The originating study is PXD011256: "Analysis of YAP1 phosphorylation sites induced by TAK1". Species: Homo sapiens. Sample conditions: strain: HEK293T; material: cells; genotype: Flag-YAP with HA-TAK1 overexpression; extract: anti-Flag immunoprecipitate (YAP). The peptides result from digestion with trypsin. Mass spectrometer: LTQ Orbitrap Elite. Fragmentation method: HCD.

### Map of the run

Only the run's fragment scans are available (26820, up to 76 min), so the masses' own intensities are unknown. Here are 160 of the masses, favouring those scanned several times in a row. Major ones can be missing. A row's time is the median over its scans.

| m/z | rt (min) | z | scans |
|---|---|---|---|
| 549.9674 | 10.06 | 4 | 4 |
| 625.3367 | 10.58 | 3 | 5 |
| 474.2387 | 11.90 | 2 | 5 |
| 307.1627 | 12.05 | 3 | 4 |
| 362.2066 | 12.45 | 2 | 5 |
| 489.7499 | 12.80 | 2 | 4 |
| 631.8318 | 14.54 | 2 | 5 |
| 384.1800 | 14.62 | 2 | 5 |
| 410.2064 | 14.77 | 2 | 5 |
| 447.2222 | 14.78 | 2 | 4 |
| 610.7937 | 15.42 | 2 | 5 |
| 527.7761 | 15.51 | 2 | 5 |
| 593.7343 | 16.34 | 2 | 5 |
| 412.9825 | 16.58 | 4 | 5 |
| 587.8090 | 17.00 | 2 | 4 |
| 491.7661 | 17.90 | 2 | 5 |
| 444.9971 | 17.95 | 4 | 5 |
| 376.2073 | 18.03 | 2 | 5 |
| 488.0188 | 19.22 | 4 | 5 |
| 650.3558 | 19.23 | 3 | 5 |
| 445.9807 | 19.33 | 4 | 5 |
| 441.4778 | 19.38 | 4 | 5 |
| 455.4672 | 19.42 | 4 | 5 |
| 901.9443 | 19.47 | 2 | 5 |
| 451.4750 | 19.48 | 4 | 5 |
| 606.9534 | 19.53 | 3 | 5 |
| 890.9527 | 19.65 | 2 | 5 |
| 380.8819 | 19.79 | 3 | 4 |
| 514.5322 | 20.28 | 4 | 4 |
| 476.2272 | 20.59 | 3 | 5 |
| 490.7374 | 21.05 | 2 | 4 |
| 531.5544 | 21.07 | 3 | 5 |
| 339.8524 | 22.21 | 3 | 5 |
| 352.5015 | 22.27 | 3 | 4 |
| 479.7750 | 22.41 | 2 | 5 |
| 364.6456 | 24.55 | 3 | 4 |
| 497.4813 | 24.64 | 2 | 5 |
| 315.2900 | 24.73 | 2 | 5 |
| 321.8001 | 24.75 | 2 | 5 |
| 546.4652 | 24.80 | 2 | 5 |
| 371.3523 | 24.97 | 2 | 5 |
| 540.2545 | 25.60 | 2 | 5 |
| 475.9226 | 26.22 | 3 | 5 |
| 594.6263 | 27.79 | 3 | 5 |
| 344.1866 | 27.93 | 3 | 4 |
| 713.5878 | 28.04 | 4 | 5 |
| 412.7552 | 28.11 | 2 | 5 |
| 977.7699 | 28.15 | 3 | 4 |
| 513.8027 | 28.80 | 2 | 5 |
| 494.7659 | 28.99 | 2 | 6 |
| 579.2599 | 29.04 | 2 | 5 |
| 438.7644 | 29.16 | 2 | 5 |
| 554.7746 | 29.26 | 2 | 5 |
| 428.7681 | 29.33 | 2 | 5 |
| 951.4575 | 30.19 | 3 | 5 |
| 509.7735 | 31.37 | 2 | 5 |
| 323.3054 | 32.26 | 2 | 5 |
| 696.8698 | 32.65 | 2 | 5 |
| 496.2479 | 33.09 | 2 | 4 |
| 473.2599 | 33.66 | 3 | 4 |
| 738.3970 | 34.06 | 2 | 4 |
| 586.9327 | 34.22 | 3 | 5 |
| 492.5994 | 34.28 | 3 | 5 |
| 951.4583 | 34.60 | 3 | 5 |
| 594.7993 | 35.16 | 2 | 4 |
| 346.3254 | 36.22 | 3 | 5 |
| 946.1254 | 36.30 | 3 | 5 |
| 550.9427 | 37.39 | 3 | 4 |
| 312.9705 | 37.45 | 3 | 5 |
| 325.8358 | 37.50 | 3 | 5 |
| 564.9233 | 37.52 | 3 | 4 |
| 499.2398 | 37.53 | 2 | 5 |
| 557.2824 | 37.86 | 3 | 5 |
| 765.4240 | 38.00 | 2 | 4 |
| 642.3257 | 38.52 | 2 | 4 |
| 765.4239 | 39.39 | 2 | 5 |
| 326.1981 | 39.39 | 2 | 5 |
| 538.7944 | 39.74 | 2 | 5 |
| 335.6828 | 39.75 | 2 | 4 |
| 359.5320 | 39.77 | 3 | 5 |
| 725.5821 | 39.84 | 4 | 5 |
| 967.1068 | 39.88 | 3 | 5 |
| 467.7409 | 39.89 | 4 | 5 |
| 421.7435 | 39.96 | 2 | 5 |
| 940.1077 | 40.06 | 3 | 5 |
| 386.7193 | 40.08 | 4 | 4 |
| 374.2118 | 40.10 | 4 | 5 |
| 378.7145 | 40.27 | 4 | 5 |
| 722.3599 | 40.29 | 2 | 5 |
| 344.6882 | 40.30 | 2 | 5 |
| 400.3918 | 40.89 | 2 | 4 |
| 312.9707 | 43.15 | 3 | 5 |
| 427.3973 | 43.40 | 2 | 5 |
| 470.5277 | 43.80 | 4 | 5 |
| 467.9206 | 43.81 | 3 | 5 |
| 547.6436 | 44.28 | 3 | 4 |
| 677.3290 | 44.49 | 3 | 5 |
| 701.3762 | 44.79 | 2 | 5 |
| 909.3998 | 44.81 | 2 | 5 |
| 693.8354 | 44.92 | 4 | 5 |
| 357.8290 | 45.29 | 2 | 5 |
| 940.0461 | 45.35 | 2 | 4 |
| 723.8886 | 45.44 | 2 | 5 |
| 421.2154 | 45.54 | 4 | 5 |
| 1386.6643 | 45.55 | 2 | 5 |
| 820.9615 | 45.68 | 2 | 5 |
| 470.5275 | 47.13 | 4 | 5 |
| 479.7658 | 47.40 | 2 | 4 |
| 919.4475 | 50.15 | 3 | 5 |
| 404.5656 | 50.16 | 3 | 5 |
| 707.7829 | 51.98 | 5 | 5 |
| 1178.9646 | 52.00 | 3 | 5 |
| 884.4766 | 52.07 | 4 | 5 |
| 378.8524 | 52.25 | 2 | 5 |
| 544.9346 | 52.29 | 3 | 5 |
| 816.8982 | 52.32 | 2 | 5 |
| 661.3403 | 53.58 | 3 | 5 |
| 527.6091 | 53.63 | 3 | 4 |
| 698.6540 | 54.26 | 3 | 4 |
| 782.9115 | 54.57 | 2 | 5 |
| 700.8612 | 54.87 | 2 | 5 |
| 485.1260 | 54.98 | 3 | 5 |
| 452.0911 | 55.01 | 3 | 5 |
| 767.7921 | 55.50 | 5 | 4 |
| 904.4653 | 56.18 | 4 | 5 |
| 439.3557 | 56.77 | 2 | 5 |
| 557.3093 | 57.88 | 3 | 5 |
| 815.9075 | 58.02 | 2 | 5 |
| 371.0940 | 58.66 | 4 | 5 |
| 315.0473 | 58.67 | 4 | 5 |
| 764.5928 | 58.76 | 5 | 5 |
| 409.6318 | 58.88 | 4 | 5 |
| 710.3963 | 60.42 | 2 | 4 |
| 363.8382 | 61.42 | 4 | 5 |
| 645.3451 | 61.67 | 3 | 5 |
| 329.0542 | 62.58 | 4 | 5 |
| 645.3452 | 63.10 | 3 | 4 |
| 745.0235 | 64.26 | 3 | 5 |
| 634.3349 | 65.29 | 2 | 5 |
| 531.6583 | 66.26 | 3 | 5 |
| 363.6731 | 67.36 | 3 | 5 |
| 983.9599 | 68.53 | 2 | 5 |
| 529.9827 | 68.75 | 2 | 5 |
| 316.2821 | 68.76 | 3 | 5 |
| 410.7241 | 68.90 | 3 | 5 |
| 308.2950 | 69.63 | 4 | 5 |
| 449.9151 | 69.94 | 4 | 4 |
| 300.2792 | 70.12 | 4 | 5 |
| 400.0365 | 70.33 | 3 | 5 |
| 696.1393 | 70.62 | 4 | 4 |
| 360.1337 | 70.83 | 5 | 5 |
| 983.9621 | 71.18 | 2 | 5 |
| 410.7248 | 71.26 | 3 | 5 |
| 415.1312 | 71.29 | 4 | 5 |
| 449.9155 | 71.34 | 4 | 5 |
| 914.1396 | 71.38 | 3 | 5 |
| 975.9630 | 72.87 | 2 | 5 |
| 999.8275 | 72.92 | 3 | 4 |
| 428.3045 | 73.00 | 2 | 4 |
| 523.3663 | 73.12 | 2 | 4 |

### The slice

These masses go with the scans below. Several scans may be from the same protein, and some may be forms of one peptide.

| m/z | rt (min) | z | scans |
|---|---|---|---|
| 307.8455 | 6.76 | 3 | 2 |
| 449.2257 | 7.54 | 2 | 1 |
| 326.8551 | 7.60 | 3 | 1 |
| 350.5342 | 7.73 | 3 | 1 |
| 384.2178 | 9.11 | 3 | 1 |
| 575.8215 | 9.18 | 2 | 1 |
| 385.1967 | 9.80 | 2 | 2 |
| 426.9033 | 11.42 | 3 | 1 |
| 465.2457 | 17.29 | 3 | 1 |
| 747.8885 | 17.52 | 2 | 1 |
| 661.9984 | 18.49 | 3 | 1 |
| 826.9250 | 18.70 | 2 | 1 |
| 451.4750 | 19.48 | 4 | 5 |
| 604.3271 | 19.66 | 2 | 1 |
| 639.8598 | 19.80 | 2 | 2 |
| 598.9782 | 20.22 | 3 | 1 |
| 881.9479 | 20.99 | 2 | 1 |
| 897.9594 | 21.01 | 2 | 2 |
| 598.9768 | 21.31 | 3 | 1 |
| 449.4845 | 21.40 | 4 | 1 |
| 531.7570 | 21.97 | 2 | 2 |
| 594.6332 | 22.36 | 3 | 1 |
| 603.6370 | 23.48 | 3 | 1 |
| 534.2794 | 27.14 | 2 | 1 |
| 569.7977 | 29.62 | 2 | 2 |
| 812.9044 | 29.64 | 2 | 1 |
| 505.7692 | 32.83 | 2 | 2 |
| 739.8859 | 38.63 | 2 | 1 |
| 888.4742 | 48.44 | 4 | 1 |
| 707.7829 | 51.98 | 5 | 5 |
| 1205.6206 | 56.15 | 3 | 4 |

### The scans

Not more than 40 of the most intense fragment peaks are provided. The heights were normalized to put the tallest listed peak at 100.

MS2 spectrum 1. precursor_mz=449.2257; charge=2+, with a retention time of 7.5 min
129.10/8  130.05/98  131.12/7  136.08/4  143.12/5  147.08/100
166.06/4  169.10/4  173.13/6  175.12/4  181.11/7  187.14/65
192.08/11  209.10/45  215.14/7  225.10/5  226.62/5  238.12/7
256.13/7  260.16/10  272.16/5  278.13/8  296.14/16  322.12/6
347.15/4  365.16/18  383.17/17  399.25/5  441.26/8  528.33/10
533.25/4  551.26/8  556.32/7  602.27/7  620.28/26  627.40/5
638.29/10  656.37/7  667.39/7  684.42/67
Peak identities: 147.08: y1 | 130.05: y1-NH3 | 209.10: b2 | 620.28: b7-H2O | 365.16: b4-H2O | 383.17: b4 | 296.14: b3 | 638.29: b7 | 260.16: y2 | 551.26: b6 | 278.13: b3-H2O | 238.12: int(SPA-H2O) | 181.11: a2 | 256.13: int(SPA) | 225.10: int(HS) | 272.16: int(ASL) | 169.10: int(PA) | 533.25: b6-H2O
Proposed peptide: AHSSPASLQ - 99%
From: Transcriptional coactivator YAP1 (YAP1, P46937)

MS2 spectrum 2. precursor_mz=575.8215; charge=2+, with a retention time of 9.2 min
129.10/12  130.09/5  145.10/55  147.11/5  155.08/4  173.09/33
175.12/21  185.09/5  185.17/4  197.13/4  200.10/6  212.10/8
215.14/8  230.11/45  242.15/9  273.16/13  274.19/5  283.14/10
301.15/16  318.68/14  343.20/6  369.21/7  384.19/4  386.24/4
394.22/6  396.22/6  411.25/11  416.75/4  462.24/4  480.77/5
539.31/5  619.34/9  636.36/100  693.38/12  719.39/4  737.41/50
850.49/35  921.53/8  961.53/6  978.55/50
Peak identities: 636.36: y5 | 145.10: a2 | 737.41: y6 | 978.55: y9 | 230.11: b3 | 850.49: y7 | 173.09: b2 | 175.12: y1 | 301.15: b4 | 318.68: y5^2+ | 273.16: a4 | 411.25: y3 | 283.14: b4-H2O | 242.15: int(GAL) | 619.34: y5-NH3 | 921.53: y8 | 215.14: int(LT) | 212.10: b3-H2O | 369.21: y6^2+ | 394.22: y3-NH3 | 396.22: b5-H2O | 961.53: y9-NH3 | 343.20: int(GALT) | 200.10: int(AGA) | 274.19: y2 | 539.31: y4 | 480.77: y9-H2O^2+ | 155.08: b2-H2O | 462.24: int(PQHV) | 416.75: y7-H2O^2+ | 197.13: int(LT-H2O) | 719.39: y6-H2O
Proposed peptide: TAGALTPQHVR - 99%
From: Transcriptional coactivator YAP1 (YAP1, P46937)

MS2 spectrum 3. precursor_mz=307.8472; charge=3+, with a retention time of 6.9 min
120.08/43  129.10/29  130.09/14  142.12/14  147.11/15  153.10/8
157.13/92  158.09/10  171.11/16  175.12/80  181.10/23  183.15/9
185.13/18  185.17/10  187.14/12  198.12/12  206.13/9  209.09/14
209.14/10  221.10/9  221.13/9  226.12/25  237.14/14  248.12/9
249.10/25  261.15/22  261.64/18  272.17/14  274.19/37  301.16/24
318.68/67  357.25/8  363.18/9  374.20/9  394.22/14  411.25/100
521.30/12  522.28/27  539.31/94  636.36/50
Relative to scan 2, this peptide measures about 229.11 Da lighter. Recurring here: that scan's y1, y2, y3, y4, y5 and y5^2+.
Peak identities: 411.25: y3 | 539.31: y4 | 157.13: a2 | 175.12: y1 | 318.68: y5^2+ | 636.36: y5 | 274.19: y2 | 522.28: y4-NH3 | 226.12: int(PQ) | 261.64: y4-NH3^2+ | 185.13: b2 | 237.14: int(HV) | 394.22: y3-NH3 | 198.12: int(PQ-CO) | 521.30: y4-H2O | 209.14: int(HV-CO) | 158.09: y1-NH3 | 363.18: int(PQH) | 206.13: y3^2+
Proposed peptide: ALTPQHVR - 99%
From: Transcriptional coactivator YAP1 (YAP1, P46937)

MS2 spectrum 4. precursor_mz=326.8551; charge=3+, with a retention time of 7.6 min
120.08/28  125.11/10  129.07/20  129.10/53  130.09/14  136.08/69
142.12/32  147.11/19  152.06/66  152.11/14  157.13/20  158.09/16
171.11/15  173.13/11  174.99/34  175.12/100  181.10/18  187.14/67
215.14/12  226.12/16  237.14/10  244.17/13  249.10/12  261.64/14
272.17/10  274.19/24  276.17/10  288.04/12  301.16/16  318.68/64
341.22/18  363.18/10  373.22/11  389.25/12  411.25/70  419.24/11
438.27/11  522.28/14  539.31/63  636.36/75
Compared with scan 3, this peptide measures about 57.02 Da heavier. Shared peaks include that scan's y1, y2, y3, y4, y5 and y5^2+.
Peak identities: 175.12: y1 | 636.36: y5 | 411.25: y3 | 187.14: int(LT-CO) | 318.68: y5^2+ | 539.31: y4 | 274.19: y2 | 129.07: b2 | 226.12: int(PQ) | 158.09: y1-NH3 | 261.64: y4-NH3^2+ | 522.28: y4-NH3 | 215.14: int(LT) | 237.14: int(HV) | 363.18: int(PQH)
Proposed peptide: GALTPQHVR - 99%
From: Transcriptional coactivator YAP1 (YAP1, P46937)

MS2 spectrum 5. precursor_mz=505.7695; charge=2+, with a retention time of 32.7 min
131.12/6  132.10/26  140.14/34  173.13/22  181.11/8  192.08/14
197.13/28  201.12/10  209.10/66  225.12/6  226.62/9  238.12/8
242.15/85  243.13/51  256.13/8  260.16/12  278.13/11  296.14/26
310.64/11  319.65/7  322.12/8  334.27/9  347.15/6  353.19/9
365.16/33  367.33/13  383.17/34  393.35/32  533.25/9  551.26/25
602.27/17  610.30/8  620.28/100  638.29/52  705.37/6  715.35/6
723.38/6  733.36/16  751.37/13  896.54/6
Against scan 1, the neutral mass is about 113.09 Da heavier. The peaks in common include scan 1's b2, b3, b4, b6 and b7. Moved by the same mass: scan 1's y1 to 260.16 (y2 here).
Peak identities: 620.28: b7-H2O | 242.15: y2-H2O | 209.10: b2 | 638.29: b7 | 243.13: y2-NH3 | 383.17: b4 | 365.16: b4-H2O | 132.10: y1 | 296.14: b3 | 551.26: b6 | 173.13: int(SL-CO) | 733.36: b8-H2O | 751.37: b8 | 260.16: y2 | 310.64: b7-H2O^2+ | 278.13: b3-H2O | 201.12: int(SL) | 533.25: b6-H2O | 181.11: a2 | 238.12: int(SPA-H2O) | 256.13: int(SPA) | 610.30: a7 | 319.65: b7^2+ | 723.38: a8
Proposed peptide: AHSSPASLQL - 99%
From: Transcriptional coactivator YAP1 (YAP1, P46937)

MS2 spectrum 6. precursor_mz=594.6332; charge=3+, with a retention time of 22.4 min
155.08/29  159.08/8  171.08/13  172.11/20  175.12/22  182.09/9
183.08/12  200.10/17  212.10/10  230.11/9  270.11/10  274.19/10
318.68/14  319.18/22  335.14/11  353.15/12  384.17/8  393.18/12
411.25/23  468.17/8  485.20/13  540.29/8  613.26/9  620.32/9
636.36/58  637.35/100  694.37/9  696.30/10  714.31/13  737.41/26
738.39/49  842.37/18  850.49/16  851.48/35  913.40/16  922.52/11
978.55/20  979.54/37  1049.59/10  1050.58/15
Compared with scan 2, the neutral mass is about 631.25 Da heavier. The peaks in common include scan 2's y1, y2 and y3.
Peak identities: 637.35: y5 | 738.39: y6 | 979.54: y9 | 851.48: y7 | 411.25: y3 | 175.12: y1 | 319.18: y5^2+ | 172.11: a2 | 842.37: b10-H2O | 200.10: b2 | 913.40: b11-H2O | 1050.58: y10 | 485.20: b5-H2O | 714.31: b8-H2O | 183.08: b2-NH3 | 922.52: y8 | 270.11: b3-NH3 | 212.10: int(AGT-H2O) | 274.19: y2 | 230.11: int(AGT) | 613.26: b7-H2O | 182.09: b2-H2O | 620.32: y5-NH3 | 540.29: y4 | 159.08: int(AS)
Proposed peptide: QASTDAGTAGALTPQ[Deamidated]HVR - 98%
From: Transcriptional coactivator YAP1 (YAP1, P46937)

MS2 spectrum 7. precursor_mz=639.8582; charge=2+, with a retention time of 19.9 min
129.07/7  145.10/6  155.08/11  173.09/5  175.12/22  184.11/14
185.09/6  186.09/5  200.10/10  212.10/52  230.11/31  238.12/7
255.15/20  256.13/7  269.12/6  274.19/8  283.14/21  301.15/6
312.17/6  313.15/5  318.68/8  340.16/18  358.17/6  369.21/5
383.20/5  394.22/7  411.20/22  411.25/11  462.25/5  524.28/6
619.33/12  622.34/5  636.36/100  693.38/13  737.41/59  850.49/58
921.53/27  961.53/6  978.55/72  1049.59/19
Relative to scan 2, this peptide measures about 128.07 Da heavier. Recurring here: that scan's y2, y3, y5, y6, y6^2+, y7, y8 and y9.
Peak identities: 636.36: y5 | 978.55: y9 | 737.41: y6 | 850.49: y7 | 212.10: b3-H2O | 230.11: b3 | 921.53: y8 | 175.12: y1 | 411.20: b6-H2O | 283.14: b4-H2O | 1049.59: y10 | 340.16: b5-H2O | 619.33: y5-NH3 | 411.25: y3 | 155.08: int(TA-H2O) | 200.10: int(AGA) | 274.19: y2 | 129.07: b2 | 394.22: y3-NH3 | 145.10: int(TA-CO) | 524.28: b7-H2O | 961.53: y9-NH3 | 358.17: b5 | 301.15: b4 | 173.09: int(TA) | 369.21: y6^2+ | 462.25: int(PQHV)
Proposed peptide: AGTAGALTPQHVR - 90%
From: Transcriptional coactivator YAP1 (YAP1, P46937)

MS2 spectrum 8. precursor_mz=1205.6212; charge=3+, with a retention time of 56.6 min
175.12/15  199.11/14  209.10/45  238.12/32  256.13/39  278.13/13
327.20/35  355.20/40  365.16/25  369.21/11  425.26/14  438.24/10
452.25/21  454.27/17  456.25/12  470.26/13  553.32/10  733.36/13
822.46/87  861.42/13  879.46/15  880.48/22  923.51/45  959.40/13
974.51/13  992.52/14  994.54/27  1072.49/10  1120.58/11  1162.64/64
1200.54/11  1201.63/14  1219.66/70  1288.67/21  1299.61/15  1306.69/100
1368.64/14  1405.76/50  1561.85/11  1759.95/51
Peak identities: 1306.69: y13 | 822.46: y7 | 1219.66: y12 | 1162.64: y11 | 1759.95: y18 | 1405.76: y14 | 209.10: b2 | 923.51: y8 | 355.20: int(AVSP) | 256.13: int(PAS) | 238.12: int(PAS-H2O) | 994.54: y9 | 365.16: b4-H3PO4 | 880.48: y18^2+ | 1288.67: b14-H3PO4 | 454.27: int(PTGVV) | 175.12: y1 | 1299.61: b13 | 425.26: y3 | 1368.64: b14-H2O | 199.11: int(TP) | 1201.63: b13-H3PO4 | 974.51: b10-H3PO4 | 470.26: int(PGTLT) | 959.40: b9 | 861.42: b9-H3PO4 | 278.13: b3-H2O | 733.36: b8-H3PO4 | 1561.85: y16 | 369.21: int(PASL) | 1200.54: b12 | 1072.49: b10 | 438.24: int(PAATP) | 553.32: y4
Proposed peptide: AHSS[Phospho]PASLQLGAVSPGTLTPTGVVSGPAATPTAQHLR - 55%; or AHS[Phospho]SPASLQLGAVSPGTLTPTGVVSGPAATPTAQHLR - 25%; or AHSSPAS[Phospho]LQLGAVSPGTLTPTGVVSGPAATPTAQHLR - 15%
Too few site-determining ions to place the modification firmly.
From: Transcriptional coactivator YAP1 (YAP1, P46937)

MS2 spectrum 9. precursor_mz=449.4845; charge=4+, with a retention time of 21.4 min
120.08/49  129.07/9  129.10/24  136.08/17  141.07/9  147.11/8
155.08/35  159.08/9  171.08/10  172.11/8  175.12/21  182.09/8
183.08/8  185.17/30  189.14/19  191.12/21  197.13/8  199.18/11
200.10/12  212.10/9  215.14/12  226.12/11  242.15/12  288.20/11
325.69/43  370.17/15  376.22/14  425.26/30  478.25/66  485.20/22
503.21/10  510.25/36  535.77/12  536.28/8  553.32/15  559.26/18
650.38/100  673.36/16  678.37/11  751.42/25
Peak identities: 650.38: y5 | 325.69: y5^2+ | 425.26: y3 | 751.42: y6 | 485.20: b5-H2O | 189.14: y1 | 553.32: y4 | 370.17: b4-H2O | 376.22: y6^2+ | 200.10: b2 | 215.14: int(LT) | 242.15: int(GAL) | 226.12: int(PQ) | 288.20: y2 | 503.21: b5 | 159.08: int(AS) | 129.07: int(AG) | 141.07: int(AS-H2O) | 183.08: b2-NH3 | 182.09: b2-H2O | 197.13: int(LT-H2O) | 172.11: a2
Proposed peptide: QASTDAGTAGALTPQHVR[Methyl] - 40%
From: Transcriptional coactivator YAP1 (YAP1, P46937), if the peptide is right

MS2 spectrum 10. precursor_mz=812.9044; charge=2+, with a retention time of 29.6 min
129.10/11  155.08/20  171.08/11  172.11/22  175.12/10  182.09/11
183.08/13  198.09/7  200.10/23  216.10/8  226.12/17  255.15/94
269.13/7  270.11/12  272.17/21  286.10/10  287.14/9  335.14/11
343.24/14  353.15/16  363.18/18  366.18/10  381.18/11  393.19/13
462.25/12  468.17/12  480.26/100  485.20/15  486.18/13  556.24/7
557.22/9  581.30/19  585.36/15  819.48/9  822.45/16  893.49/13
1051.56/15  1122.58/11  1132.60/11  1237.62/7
Compared with scan 6, this peptide measures about 157.08 Da lighter. Recurring here: that scan's b2. Moved by the same mass: scan 6's y5 to 480.26 (y4 here), y6 to 581.30 (y5 here), y9 to 822.45 (y8 here), y10 to 893.49 (y9 here).
Peak identities: 480.26: y4 | 255.15: y2 | 200.10: b2 | 172.11: a2 | 581.30: y5 | 363.18: int(PQH) | 226.12: int(PQ) | 822.45: y8 | 1051.56: y11 | 485.20: b5-H2O | 486.18: b5-NH3 | 183.08: b2-NH3 | 893.49: y9 | 462.25: y4-H2O | 270.11: b3-NH3 | 182.09: b2-H2O | 366.18: y3-NH3 | 557.22: b6-NH3 | 287.14: b3 | 556.24: b6-H2O | 269.13: b3-H2O | 1237.62: y13
Proposed peptide: QASTDAGTAGALTPQHV - 99%
From: Transcriptional coactivator YAP1 (YAP1, P46937)

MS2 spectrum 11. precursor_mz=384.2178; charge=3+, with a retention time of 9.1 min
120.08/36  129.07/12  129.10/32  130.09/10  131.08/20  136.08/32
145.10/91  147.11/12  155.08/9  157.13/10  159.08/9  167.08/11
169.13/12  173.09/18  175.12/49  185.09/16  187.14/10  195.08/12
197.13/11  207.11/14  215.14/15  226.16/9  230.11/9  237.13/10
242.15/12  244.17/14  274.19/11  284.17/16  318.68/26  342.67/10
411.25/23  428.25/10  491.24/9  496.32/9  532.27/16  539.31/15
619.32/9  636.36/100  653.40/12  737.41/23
Same neutral mass as scan 2, at another charge and at about the same time. The peaks in common include scan 2's b3, y1, y2, y3, y4, y5, y5^2+ and y6.
Peak identities: 636.36: y5 | 145.10: a2 | 175.12: y1 | 318.68: y5^2+ | 411.25: y3 | 737.41: y6 | 173.09: b2 | 539.31: y4 | 215.14: int(LT) | 129.07: int(AG) | 242.15: int(GAL) | 274.19: y2 | 197.13: int(LT-H2O) | 237.13: int(HV) | 187.14: int(LT-CO) | 230.11: b3 | 155.08: b2-H2O
Proposed peptide: TAGALTPQHVR - 99%
From: Transcriptional coactivator YAP1 (YAP1, P46937)

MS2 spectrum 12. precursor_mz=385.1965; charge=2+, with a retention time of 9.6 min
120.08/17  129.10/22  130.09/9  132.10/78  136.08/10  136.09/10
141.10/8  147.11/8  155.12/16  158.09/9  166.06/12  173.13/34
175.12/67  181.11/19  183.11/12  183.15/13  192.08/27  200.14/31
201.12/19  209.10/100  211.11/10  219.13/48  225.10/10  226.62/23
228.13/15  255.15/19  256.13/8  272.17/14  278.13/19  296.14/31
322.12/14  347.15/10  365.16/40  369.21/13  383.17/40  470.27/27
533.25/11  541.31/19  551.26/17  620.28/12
Compared with scan 1, the neutral mass is about 128.06 Da lighter. The peaks in common include scan 1's b2, b3, b4 and b6. Shifted by that mass: that scan's y2 to 132.10 (y1 here).
Peak identities: 209.10: b2 | 132.10: y1 | 219.13: y2 | 383.17: b4 | 365.16: b4-H2O | 296.14: b3 | 181.11: a2 | 278.13: b3-H2O | 201.12: y2-H2O | 551.26: b6 | 369.21: y4-H2O | 620.28: b7-H2O | 533.25: b6-H2O | 225.10: int(HS) | 256.13: int(SPA)
Proposed peptide: AHSSPASL - 98%
From: Transcriptional coactivator YAP1 (YAP1, P46937)

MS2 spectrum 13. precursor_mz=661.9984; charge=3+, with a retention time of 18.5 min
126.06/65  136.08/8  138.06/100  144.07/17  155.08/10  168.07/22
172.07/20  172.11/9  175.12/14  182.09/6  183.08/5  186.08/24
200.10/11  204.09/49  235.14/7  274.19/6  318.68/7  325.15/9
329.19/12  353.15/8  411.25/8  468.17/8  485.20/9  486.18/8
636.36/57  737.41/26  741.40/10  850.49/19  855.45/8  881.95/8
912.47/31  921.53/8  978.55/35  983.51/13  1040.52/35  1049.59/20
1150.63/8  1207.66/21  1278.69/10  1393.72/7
Peak identities: -
Proposed peptide: no peptide assigned

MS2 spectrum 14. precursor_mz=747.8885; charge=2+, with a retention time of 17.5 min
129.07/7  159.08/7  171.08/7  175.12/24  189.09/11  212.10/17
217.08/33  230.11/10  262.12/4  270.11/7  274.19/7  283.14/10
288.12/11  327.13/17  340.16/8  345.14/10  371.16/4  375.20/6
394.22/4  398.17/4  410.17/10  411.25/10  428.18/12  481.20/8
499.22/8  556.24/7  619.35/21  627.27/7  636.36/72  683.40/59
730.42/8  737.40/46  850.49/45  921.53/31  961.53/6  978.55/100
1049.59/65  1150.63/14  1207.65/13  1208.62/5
Against scan 7, this peptide measures about 216.06 Da heavier. Recurring here: scan 7's y2, y3, y5, y6, y7, y8, y9 and y10.
Peak identities: 978.55: y9 | 636.36: y5 | 1049.59: y10 | 737.40: y6 | 850.49: y7 | 217.08: b2 | 921.53: y8 | 175.12: y1 | 212.10: int(AGT-H2O) | 327.13: b4-H2O | 1150.63: y11 | 1207.65: y12 | 428.18: b5-H2O | 189.09: a2 | 288.12: b3 | 230.11: int(AGT) | 411.25: y3 | 345.14: b4 | 499.22: b6-H2O | 627.27: b8-H2O | 556.24: b7-H2O | 159.08: int(GT) | 270.11: b3-H2O | 274.19: y2 | 129.07: int(AG) | 961.53: y9-NH3 | 394.22: y3-NH3
Proposed peptide: TDAGTAGALTPQHVR - 99%
From: Transcriptional coactivator YAP1 (YAP1, P46937)

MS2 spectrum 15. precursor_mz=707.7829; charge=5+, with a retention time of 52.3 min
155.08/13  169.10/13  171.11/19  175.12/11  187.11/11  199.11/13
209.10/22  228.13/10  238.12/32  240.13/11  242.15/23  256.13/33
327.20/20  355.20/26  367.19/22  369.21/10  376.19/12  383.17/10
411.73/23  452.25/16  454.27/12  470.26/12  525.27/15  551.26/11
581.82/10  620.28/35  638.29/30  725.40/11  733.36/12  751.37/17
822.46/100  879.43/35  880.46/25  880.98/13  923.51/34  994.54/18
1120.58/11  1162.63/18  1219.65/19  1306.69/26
Against scan 5, this peptide measures about 2524.35 Da heavier. The peaks in common include that scan's b2, b4, b6, b7 and b8.
Peak identities: 822.46: y7 | 620.28: b7-H2O | 879.43: b9 | 923.51: y8 | 256.13: int(SPA) | 238.12: int(SPA-H2O) | 638.29: b7 | 355.20: int(AVSP) | 1306.69: b14 | 411.73: y7^2+ | 242.15: int(LQ) | 367.19: b8-H2O^2+ | 209.10: b2 | 1219.65: b13 | 171.11: int(LG) | 994.54: y9 | 1162.63: y11 | 751.37: b8 | 525.27: b11^2+ | 155.08: int(PG) | 169.10: int(PA) | 199.11: int(TP) | 470.26: int(PGTLT) | 733.36: b8-H2O | 454.27: int(PTGVV) | 376.19: b8^2+ | 551.26: b6 | 240.13: int(PAA) | 187.11: int(VS) | 175.12: y1 | 1120.58: b12 | 725.40: y6 | 228.13: int(GAV) | 369.21: int(PASL) | 383.17: b4 | 581.82: y11^2+
Proposed peptide: AHSSPASLQLGAVSPGTLTPTGVVSGPAATPTAQHLR - 90%
From: Transcriptional coactivator YAP1 (YAP1, P46937)

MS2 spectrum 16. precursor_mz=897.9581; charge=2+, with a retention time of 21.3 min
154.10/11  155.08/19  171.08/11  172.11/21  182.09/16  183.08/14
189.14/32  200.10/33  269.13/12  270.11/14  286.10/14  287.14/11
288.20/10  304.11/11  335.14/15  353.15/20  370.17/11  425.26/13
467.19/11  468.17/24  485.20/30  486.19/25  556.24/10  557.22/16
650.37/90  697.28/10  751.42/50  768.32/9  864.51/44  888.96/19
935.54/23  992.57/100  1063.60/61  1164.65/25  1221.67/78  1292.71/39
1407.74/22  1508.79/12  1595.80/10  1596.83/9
Relative to scan 6, this peptide measures about 13.02 Da heavier. The peaks in common include scan 6's b2. Shifted by that mass: that scan's y5 to 650.37, y6 to 751.42, y7 to 864.51, y8 to 935.54, y9 to 992.57.
Peak identities: 992.57: y9 | 650.37: y5 | 1221.67: y12 | 1063.60: y10 | 751.42: y6 | 864.51: y7 | 1292.71: y13 | 200.10: b2 | 189.14: y1 | 485.20: b5-H2O | 486.19: b5-NH3 | 1164.65: y11 | 935.54: y8 | 1407.74: y14 | 172.11: a2 | 888.96: parent-H2O^2+ | 182.09: b2-H2O | 557.22: b6-NH3 | 270.11: b3-NH3 | 286.10: int(STD-H2O) | 183.08: b2-NH3 | 425.26: y3 | 1508.79: y15 | 269.13: b3-H2O | 304.11: int(STD) | 287.14: b3 | 370.17: b4-H2O | 1595.80: y16 | 556.24: b6-H2O | 288.20: y2
Proposed peptide: QASTDAGTAGALTPQHVR[Methyl] - 90%
From: Transcriptional coactivator YAP1 (YAP1, P46937)

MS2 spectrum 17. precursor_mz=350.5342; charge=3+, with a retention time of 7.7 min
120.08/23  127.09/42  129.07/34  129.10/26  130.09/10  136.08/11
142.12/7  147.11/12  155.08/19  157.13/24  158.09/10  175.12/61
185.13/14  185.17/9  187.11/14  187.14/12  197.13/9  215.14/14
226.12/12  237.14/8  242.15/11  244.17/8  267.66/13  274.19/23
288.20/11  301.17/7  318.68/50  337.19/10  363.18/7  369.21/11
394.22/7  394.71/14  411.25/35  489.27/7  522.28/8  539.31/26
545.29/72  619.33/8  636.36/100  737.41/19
Compared with scan 4, this peptide measures about 71.04 Da heavier. Shared peaks include that scan's y1, y2, y3, y4, y5 and y5^2+.
Peak identities: 636.36: y5 | 175.12: y1 | 318.68: y5^2+ | 411.25: y3 | 129.07: b2 | 539.31: y4 | 157.13: int(AL-CO) | 274.19: y2 | 737.41: y6 | 215.14: int(LT) | 185.13: int(AL) | 187.14: int(LT-CO) | 226.12: int(PQ) | 369.21: y6^2+ | 242.15: int(GAL) | 158.09: y1-NH3 | 197.13: int(LT-H2O) | 619.33: y5-NH3 | 237.14: int(HV) | 522.28: y4-NH3 | 394.22: y3-NH3 | 363.18: int(PQH)
Proposed peptide: AGALTPQHVR - 99%
From: Transcriptional coactivator YAP1 (YAP1, P46937)

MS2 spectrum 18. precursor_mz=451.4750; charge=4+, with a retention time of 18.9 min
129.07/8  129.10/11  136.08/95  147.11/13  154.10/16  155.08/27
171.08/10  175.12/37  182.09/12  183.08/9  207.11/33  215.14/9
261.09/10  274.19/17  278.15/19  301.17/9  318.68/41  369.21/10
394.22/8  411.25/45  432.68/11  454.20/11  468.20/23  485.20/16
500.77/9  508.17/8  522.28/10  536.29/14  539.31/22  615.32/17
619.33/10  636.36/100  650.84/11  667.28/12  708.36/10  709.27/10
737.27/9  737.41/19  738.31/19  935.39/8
Peak identities: -
Proposed peptide: no confident match

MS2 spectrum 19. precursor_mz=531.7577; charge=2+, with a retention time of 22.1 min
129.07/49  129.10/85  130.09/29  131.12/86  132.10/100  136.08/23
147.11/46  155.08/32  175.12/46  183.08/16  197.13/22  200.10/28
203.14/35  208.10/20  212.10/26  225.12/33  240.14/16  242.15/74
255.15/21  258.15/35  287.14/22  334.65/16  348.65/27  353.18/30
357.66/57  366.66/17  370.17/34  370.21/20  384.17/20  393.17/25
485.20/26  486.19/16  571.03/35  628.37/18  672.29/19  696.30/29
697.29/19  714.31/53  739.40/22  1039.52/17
Relative to scan 6, the neutral mass is about 719.38 Da lighter. Shared peaks include that scan's b2. Moved by the same mass: scan 6's y7 to 132.10 (y1 here), y8 to 203.14 (y2 here).
Peak identities: 132.10: y1 | 242.15: y3-H2O | 714.31: b8-H2O | 203.14: y2 | 370.17: b4-H2O | 200.10: b2 | 485.20: b5-H2O | 287.14: b3 | 486.19: b5-NH3 | 183.08: b2-NH3
Proposed peptide: QASTDAGTAGAL - 80%
From: Transcriptional coactivator YAP1 (YAP1, P46937), if the peptide is right

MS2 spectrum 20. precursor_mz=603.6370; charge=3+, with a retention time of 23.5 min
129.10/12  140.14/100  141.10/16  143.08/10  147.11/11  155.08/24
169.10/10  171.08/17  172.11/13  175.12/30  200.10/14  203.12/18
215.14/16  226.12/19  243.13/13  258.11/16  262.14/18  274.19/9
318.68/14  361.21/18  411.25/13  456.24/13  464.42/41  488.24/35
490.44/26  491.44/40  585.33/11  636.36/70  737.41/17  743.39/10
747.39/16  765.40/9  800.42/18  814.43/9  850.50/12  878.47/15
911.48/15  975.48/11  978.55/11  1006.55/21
Peak identities: 636.36: y5 | 175.12: y1 | 737.41: y6 | 200.10: b2 | 318.68: y5^2+ | 411.25: y3 | 172.11: a2 | 850.50: y7 | 978.55: y9 | 274.19: y2
Proposed peptide: QAS[Formyl]TDAGTAGALTPQHVR - 15%; or [Formyl]-QASTDAGTAGALTPQHVR - 10%; or QAST[Formyl]DAGTAGALTPQHVR - 5%; or QASTDAGT[Formyl]AGALTPQHVR - 5%
Too few site-determining ions to place the modification firmly.
From: Transcriptional coactivator YAP1 (YAP1, P46937), if the peptide is right

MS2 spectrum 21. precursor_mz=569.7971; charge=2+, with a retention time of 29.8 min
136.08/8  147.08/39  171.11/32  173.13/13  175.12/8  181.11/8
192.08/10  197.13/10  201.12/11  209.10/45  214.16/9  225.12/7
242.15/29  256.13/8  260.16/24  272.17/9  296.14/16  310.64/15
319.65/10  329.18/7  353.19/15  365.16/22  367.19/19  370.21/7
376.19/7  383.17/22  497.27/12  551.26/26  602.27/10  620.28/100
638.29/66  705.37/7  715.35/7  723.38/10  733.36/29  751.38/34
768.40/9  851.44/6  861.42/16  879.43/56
Compared with scan 5, this peptide measures about 128.06 Da heavier. The peaks in common include scan 5's b2, b3, b4, b6, b7, b7^2+ and b8. Moved by the same mass: that scan's y1 to 260.16 (y3 here).
Peak identities: 620.28: b7-H2O | 638.29: b7 | 879.43: b9 | 209.10: b2 | 147.08: y2 | 751.38: b8 | 171.11: int(LG) | 242.15: y3-H2O | 733.36: b8-H2O | 551.26: b6 | 260.16: y3 | 383.17: b4 | 365.16: b4-H2O | 367.19: b8-H2O^2+ | 861.42: b9-H2O | 296.14: b3 | 310.64: b7-H2O^2+ | 173.13: int(SL-CO) | 497.27: int(PASLQ) | 201.12: int(SL) | 319.65: b7^2+ | 723.38: a8 | 256.13: int(SPA) | 181.11: a2 | 376.19: b8^2+ | 370.21: y4-H2O | 329.18: int(SLQ) | 851.44: a9
Proposed peptide: AHSSPASLQLGA - 99%
From: Transcriptional coactivator YAP1 (YAP1, P46937)

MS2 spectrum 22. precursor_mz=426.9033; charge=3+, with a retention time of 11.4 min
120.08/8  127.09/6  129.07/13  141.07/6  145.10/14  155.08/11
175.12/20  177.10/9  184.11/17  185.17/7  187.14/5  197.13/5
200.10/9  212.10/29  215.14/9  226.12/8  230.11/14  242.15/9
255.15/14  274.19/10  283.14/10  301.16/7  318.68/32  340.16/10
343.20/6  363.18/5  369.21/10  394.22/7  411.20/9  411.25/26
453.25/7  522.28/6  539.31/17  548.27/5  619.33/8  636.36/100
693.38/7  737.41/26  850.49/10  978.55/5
Same neutral mass as scan 7, at another charge, but 9 min earlier. Shared peaks include scan 7's y1, y2, y3, y5, y6, y6^2+, y7 and y9.
Peak identities: 636.36: y5 | 318.68: y5^2+ | 212.10: b3-H2O | 737.41: y6 | 411.25: y3 | 175.12: y1 | 539.31: y4 | 230.11: b3 | 129.07: b2 | 274.19: y2 | 850.49: y7 | 369.21: y6^2+ | 340.16: b5-H2O | 283.14: b4-H2O | 242.15: int(GAL) | 215.14: int(LT) | 200.10: int(AGA) | 411.20: b6-H2O | 226.12: int(PQ) | 619.33: y5-NH3 | 394.22: y3-NH3 | 522.28: y4-NH3 | 343.20: int(GALT) | 363.18: int(PQH) | 978.55: y9 | 197.13: int(LT-H2O) | 187.14: int(LT-CO)
Proposed peptide: AGTAGALTPQHVR - 99%
From: Transcriptional coactivator YAP1 (YAP1, P46937)

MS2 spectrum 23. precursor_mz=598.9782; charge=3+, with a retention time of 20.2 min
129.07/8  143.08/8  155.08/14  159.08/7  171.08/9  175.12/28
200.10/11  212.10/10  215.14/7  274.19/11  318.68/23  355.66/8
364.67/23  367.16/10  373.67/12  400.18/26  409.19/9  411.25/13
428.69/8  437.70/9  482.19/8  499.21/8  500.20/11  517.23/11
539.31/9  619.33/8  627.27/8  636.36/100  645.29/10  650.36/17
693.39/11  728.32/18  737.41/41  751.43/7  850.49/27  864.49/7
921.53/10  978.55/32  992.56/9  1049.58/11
Peak identities: -
Proposed peptide: unassigned

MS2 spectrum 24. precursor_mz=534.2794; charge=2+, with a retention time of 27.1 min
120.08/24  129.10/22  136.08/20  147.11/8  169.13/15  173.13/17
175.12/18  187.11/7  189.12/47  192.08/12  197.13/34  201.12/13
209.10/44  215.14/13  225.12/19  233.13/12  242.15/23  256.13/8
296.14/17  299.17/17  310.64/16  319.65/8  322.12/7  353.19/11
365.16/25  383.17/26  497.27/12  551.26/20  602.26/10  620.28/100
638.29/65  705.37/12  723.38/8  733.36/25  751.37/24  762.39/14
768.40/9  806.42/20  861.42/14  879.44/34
Compared with scan 5, the neutral mass is about 57.02 Da heavier. Shared peaks include that scan's b2, b3, b4, b6, b7, b7^2+ and b8. Moved by the same mass: scan 5's y1 to 189.12 (y2 here).
Peak identities: 620.28: b7-H2O | 638.29: b7 | 189.12: y2 | 209.10: b2 | 879.44: b9 | 383.17: b4 | 365.16: b4-H2O | 733.36: b8-H2O | 751.37: b8 | 242.15: int(LQ) | 551.26: b6 | 296.14: b3 | 173.13: int(SL-CO) | 299.17: y3-H2O | 310.64: b7-H2O^2+ | 861.42: b9-H2O | 201.12: int(SL) | 497.27: int(PASLQ) | 723.38: a8 | 319.65: b7^2+ | 256.13: int(SPA)
Proposed peptide: AHSSPASLQLG - 99%
From: Transcriptional coactivator YAP1 (YAP1, P46937)

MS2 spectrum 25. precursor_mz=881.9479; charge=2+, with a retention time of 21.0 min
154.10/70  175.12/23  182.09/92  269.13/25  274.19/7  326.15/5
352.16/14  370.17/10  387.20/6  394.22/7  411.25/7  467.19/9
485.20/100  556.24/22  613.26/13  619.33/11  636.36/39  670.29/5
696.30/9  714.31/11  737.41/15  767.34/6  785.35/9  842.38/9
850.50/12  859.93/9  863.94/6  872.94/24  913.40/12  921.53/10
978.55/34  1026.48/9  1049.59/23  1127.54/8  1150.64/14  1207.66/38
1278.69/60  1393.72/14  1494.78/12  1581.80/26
Peak identities: 485.20: b5 | 182.09: b2-H2O | 1278.69: y13 | 636.36: y5 | 1207.66: y12 | 978.55: y9 | 269.13: b3 | 872.94: parent-H2O^2+ | 1049.59: y10 | 175.12: y1 | 556.24: b6 | 737.41: y6 | 1150.64: y11 | 352.16: b4-H2O | 1393.72: y14 | 613.26: b7 | 913.40: b11 | 850.50: y7 | 1494.78: y15 | 619.33: y5-NH3 | 714.31: b8 | 921.53: y8 | 370.17: b4 | 785.35: b9 | 467.19: b5-H2O | 696.30: b8-H2O | 1026.48: b12 | 1127.54: b13 | 274.19: y2 | 394.22: y3-NH3 | 411.25: y3 | 767.34: b9-H2O
Proposed peptide: QAS[Dehydrated]TDAGTAGALTPQHVR - 35%; or QAST[Dehydrated]DAGTAGALTPQHVR - 30%
Too few site-determining ions to place the modification firmly.
From: Transcriptional coactivator YAP1 (YAP1, P46937), if the peptide is right

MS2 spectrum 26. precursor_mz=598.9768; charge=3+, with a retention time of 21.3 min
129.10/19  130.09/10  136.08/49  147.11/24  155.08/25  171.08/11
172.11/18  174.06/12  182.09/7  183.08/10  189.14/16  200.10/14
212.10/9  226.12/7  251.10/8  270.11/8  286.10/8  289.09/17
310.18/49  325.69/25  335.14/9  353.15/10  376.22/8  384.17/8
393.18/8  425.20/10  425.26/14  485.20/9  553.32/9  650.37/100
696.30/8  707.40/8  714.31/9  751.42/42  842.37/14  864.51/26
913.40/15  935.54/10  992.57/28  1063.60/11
The same neutral mass as scan 16, at another charge and at about the same time. The peaks in common include that scan's y1, y3, y5, y6, y7, y8, y9 and y10.
Peak identities: 650.37: y5 | 751.42: y6 | 992.57: y9 | 864.51: y7 | 325.69: y5^2+ | 172.11: a2 | 189.14: y1 | 913.40: b11-H2O | 200.10: b2 | 425.26: y3 | 842.37: b10-H2O | 1063.60: y10 | 183.08: b2-NH3 | 935.54: y8 | 485.20: b5-H2O | 553.32: y4 | 714.31: b8-H2O | 270.11: b3-NH3 | 376.22: y6^2+ | 226.12: int(PQ) | 182.09: b2-H2O
Proposed peptide: QASTDAGTAGALTPQHVR[Methyl] - 90%
From: Transcriptional coactivator YAP1 (YAP1, P46937)

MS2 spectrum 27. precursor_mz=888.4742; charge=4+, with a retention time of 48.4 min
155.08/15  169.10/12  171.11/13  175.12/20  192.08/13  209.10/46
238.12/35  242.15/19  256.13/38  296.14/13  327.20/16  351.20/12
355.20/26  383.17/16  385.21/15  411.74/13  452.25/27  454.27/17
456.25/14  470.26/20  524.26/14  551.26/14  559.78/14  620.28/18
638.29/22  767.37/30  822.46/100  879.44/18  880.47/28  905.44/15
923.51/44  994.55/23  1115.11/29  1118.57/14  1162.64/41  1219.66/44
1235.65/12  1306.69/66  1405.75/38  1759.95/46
Peak identities: -
Proposed peptide: no reliable match

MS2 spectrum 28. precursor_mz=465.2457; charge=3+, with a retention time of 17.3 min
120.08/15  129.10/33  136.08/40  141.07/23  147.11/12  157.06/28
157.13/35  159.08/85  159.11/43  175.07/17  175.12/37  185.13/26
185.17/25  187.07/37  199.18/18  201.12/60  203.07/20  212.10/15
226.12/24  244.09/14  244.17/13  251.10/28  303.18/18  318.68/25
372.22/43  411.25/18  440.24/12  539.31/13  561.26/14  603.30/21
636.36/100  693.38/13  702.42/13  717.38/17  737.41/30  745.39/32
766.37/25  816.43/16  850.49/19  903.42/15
Against scan 14, this peptide measures about 101.05 Da lighter. Recurring here: scan 14's y1, y3, y5, y6 and y7. Moved by the same mass: that scan's b3 to 187.07 (b2 here), b4 to 244.09 (b3 here).
Peak identities: 636.36: y5 | 159.08: a2 | 187.07: b2 | 175.12: y1 | 737.41: y6 | 318.68: y5^2+ | 850.49: y7 | 411.25: y3 | 244.09: b3 | 539.31: y4
Proposed peptide: DAGTAGALTPQHVR - 99%
From: Transcriptional coactivator YAP1 (YAP1, P46937)

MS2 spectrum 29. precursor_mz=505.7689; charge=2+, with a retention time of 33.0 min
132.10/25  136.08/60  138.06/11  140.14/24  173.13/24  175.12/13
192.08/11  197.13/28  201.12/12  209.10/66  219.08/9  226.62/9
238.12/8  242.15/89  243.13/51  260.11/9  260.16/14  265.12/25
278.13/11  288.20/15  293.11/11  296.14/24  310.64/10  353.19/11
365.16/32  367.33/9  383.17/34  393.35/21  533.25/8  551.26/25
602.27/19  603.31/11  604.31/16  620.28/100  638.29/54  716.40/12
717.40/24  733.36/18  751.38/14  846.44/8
The same precursor as scan 5 and at about the same time. Shared peaks include scan 5's b2, b3, b4, b6, b7, b8, y1 and y2.
Peak identities: 620.28: b7-H2O | 242.15: y2-H2O | 209.10: b2 | 638.29: b7 | 243.13: y2-NH3 | 383.17: b4 | 365.16: b4-H2O | 551.26: b6 | 132.10: y1 | 173.13: int(SL-CO) | 296.14: b3 | 733.36: b8-H2O | 260.16: y2 | 751.38: b8 | 201.12: int(SL) | 278.13: b3-H2O | 310.64: b7-H2O^2+ | 533.25: b6-H2O
Proposed peptide: AHSSPASLQL - 99%
From: Transcriptional coactivator YAP1 (YAP1, P46937)

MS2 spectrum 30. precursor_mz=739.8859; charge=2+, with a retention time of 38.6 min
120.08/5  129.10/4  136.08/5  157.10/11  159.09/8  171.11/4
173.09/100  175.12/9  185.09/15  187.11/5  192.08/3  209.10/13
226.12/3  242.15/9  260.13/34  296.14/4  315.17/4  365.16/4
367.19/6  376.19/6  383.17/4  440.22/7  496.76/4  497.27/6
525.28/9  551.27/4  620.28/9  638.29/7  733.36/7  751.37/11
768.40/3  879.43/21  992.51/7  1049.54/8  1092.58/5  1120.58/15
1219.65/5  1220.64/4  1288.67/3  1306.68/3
Against scan 21, the neutral mass is about 340.18 Da heavier. The peaks in common include that scan's b2, b3, b4, b6, b7, b8, b8^2+ and b9.
Peak identities: 173.09: y2 | 260.13: y3 | 879.43: b9 | 1120.58: b12 | 185.09: int(SP) | 209.10: b2 | 751.37: b8 | 157.10: int(SP-CO) | 620.28: b7-H2O | 242.15: int(LQ) | 525.28: b11^2+ | 1049.54: b11 | 992.51: b10 | 638.29: b7 | 733.36: b8-H2O | 440.22: b9^2+ | 497.27: int(PASLQ) | 376.19: b8^2+ | 367.19: b8-H2O^2+ | 187.11: int(VS) | 1219.65: b13 | 1092.58: a12 | 296.14: b3 | 365.16: b4-H2O | 171.11: int(LG) | 383.17: b4 | 496.76: b10^2+ | 315.17: int(GAVS) | 551.27: b6 | 1288.67: b14-H2O | 1306.68: b14
Proposed peptide: AHSSPASLQLGAVSPG - 99%
From: Transcriptional coactivator YAP1 (YAP1, P46937)

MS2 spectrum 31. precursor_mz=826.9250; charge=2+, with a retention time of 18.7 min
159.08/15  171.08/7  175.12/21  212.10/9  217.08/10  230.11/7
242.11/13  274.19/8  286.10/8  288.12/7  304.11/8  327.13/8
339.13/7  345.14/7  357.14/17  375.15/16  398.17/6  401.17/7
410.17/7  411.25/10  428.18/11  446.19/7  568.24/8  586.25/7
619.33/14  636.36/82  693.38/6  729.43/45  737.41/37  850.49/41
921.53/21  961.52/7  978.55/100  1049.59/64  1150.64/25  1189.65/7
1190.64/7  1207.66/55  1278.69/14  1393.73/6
Against scan 14, this peptide measures about 158.07 Da heavier. Recurring here: scan 14's y5, y6, y7, y8, y9, y10, y11 and y12. Moved by the same mass: that scan's b2 to 375.15 (b4 here), b3 to 446.19 (b5 here).
Peak identities: 978.55: y9 | 636.36: y5 | 1049.59: y10 | 1207.66: y12 | 850.49: y7 | 737.41: y6 | 1150.64: y11 | 175.12: y1 | 921.53: y8 | 357.14: b4-H2O | 375.15: b4 | 159.08: b2 | 1278.69: y13 | 619.33: y5-NH3 | 242.11: b3-H2O | 428.18: b5-H2O | 411.25: y3 | 217.08: int(TD) | 212.10: int(AGT-H2O) | 304.11: int(STD) | 274.19: y2 | 286.10: int(STD-H2O) | 446.19: b5 | 1189.65: y12-H2O | 1190.64: y12-H2O isotope | 961.52: y9-NH3 | 230.11: int(AGT) | 345.14: int(TDAG) | 288.12: int(TDA) | 586.25: b7-H2O | 1393.73: y14
Proposed peptide: ASTDAGTAGALTPQHVR - 99%
From: Transcriptional coactivator YAP1 (YAP1, P46937)

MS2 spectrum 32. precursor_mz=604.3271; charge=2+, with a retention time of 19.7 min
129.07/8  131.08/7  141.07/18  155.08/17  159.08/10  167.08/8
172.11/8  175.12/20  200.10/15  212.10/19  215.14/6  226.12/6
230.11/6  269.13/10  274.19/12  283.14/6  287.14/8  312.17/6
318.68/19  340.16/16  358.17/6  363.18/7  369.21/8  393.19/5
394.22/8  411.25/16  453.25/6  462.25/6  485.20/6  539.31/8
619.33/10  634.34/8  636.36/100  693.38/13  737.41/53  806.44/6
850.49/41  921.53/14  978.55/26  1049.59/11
Relative to scan 11, the neutral mass is about 57.01 Da heavier. Recurring here: that scan's y1, y2, y3, y4, y5 and y6.
Peak identities: 636.36: y5 | 737.41: y6 | 850.49: y7 | 978.55: y9 | 175.12: y1 | 212.10: b3-H2O | 141.07: b2-H2O | 340.16: b5-H2O | 411.25: y3 | 200.10: int(AGA) | 921.53: y8 | 274.19: y2 | 1049.59: y10 | 619.33: y5-NH3 | 269.13: b4-H2O | 159.08: b2 | 287.14: b4 | 394.22: y3-NH3 | 539.31: y4 | 129.07: int(AG) | 369.21: y6^2+ | 131.08: a2 | 363.18: int(PQH) | 453.25: b6-H2O | 230.11: b3 | 358.17: b5 | 462.25: int(PQHV) | 215.14: int(LT) | 226.12: int(PQ)
Proposed peptide: GTAGALTPQHVR - 90%
From: Transcriptional coactivator YAP1 (YAP1, P46937)

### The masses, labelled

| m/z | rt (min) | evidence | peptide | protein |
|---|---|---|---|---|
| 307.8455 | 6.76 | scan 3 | ALTPQHVR | YAP1 |
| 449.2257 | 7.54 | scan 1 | AHSSPASLQ | YAP1 |
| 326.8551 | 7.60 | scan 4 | GALTPQHVR | YAP1 |
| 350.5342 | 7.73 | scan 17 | AGALTPQHVR | YAP1 |
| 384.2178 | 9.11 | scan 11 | TAGALTPQHVR | YAP1 |
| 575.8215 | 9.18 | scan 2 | TAGALTPQHVR | YAP1 |
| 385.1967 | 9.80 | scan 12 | AHSSPASL | YAP1 |
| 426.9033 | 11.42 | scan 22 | AGTAGALTPQHVR | YAP1 |
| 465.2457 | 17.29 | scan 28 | DAGTAGALTPQHVR | YAP1 |
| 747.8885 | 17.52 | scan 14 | TDAGTAGALTPQHVR | YAP1 |
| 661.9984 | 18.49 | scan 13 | unlabelled | - |
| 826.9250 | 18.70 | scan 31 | ASTDAGTAGALTPQHVR | YAP1 |
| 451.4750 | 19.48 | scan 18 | unlabelled | - |
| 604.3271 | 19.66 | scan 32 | GTAGALTPQHVR | YAP1 |
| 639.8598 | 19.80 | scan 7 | AGTAGALTPQHVR | YAP1 |
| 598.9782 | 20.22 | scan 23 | unlabelled | - |
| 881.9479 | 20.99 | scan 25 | QAS[Dehydrated]TDAGTAGALTPQHVR (only a guess) | YAP1, if the peptide is right |
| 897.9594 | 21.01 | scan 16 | QASTDAGTAGALTPQHVR[Methyl] | YAP1 |
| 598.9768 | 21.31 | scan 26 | QASTDAGTAGALTPQHVR[Methyl] | YAP1 |
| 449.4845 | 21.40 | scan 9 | QASTDAGTAGALTPQHVR[Methyl] (only a guess) | YAP1, if the peptide is right |
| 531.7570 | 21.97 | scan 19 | QASTDAGTAGAL (uncertain) | YAP1, if the peptide is right |
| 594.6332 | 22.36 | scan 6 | QASTDAGTAGALTPQ[Deamidated]HVR | YAP1 |
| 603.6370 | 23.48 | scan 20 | QAS[Formyl]TDAGTAGALTPQHVR (only a guess) | YAP1, if the peptide is right |
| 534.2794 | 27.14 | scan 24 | AHSSPASLQLG | YAP1 |
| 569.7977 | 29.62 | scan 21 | AHSSPASLQLGA | YAP1 |
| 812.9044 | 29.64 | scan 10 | QASTDAGTAGALTPQHV | YAP1 |
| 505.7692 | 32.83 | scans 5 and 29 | AHSSPASLQL | YAP1 |
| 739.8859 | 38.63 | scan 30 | AHSSPASLQLGAVSPG | YAP1 |
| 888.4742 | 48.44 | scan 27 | unlabelled | - |
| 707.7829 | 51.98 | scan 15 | AHSSPASLQLGAVSPGTLTPTGVVSGPAATPTAQHLR | YAP1 |
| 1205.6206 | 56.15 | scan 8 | AHSS[Phospho]PASLQLGAVSPGTLTPTGVVSGPAATPTAQHLR (site uncertain) | YAP1 |

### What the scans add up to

- Scans 1, 2, 3, 4, 5, 6, 7, 8, 10, 11, 12, 14, 15, 16, 17, 21, 22, 24, 26, 28, 29, 30, 31 and 32: 18 peptides of Transcriptional coactivator YAP1 (YAP1, P46937). These scans cover residues 107-161 of its 504 residues. Scans 9, 19, 20 and 25 may belong here too.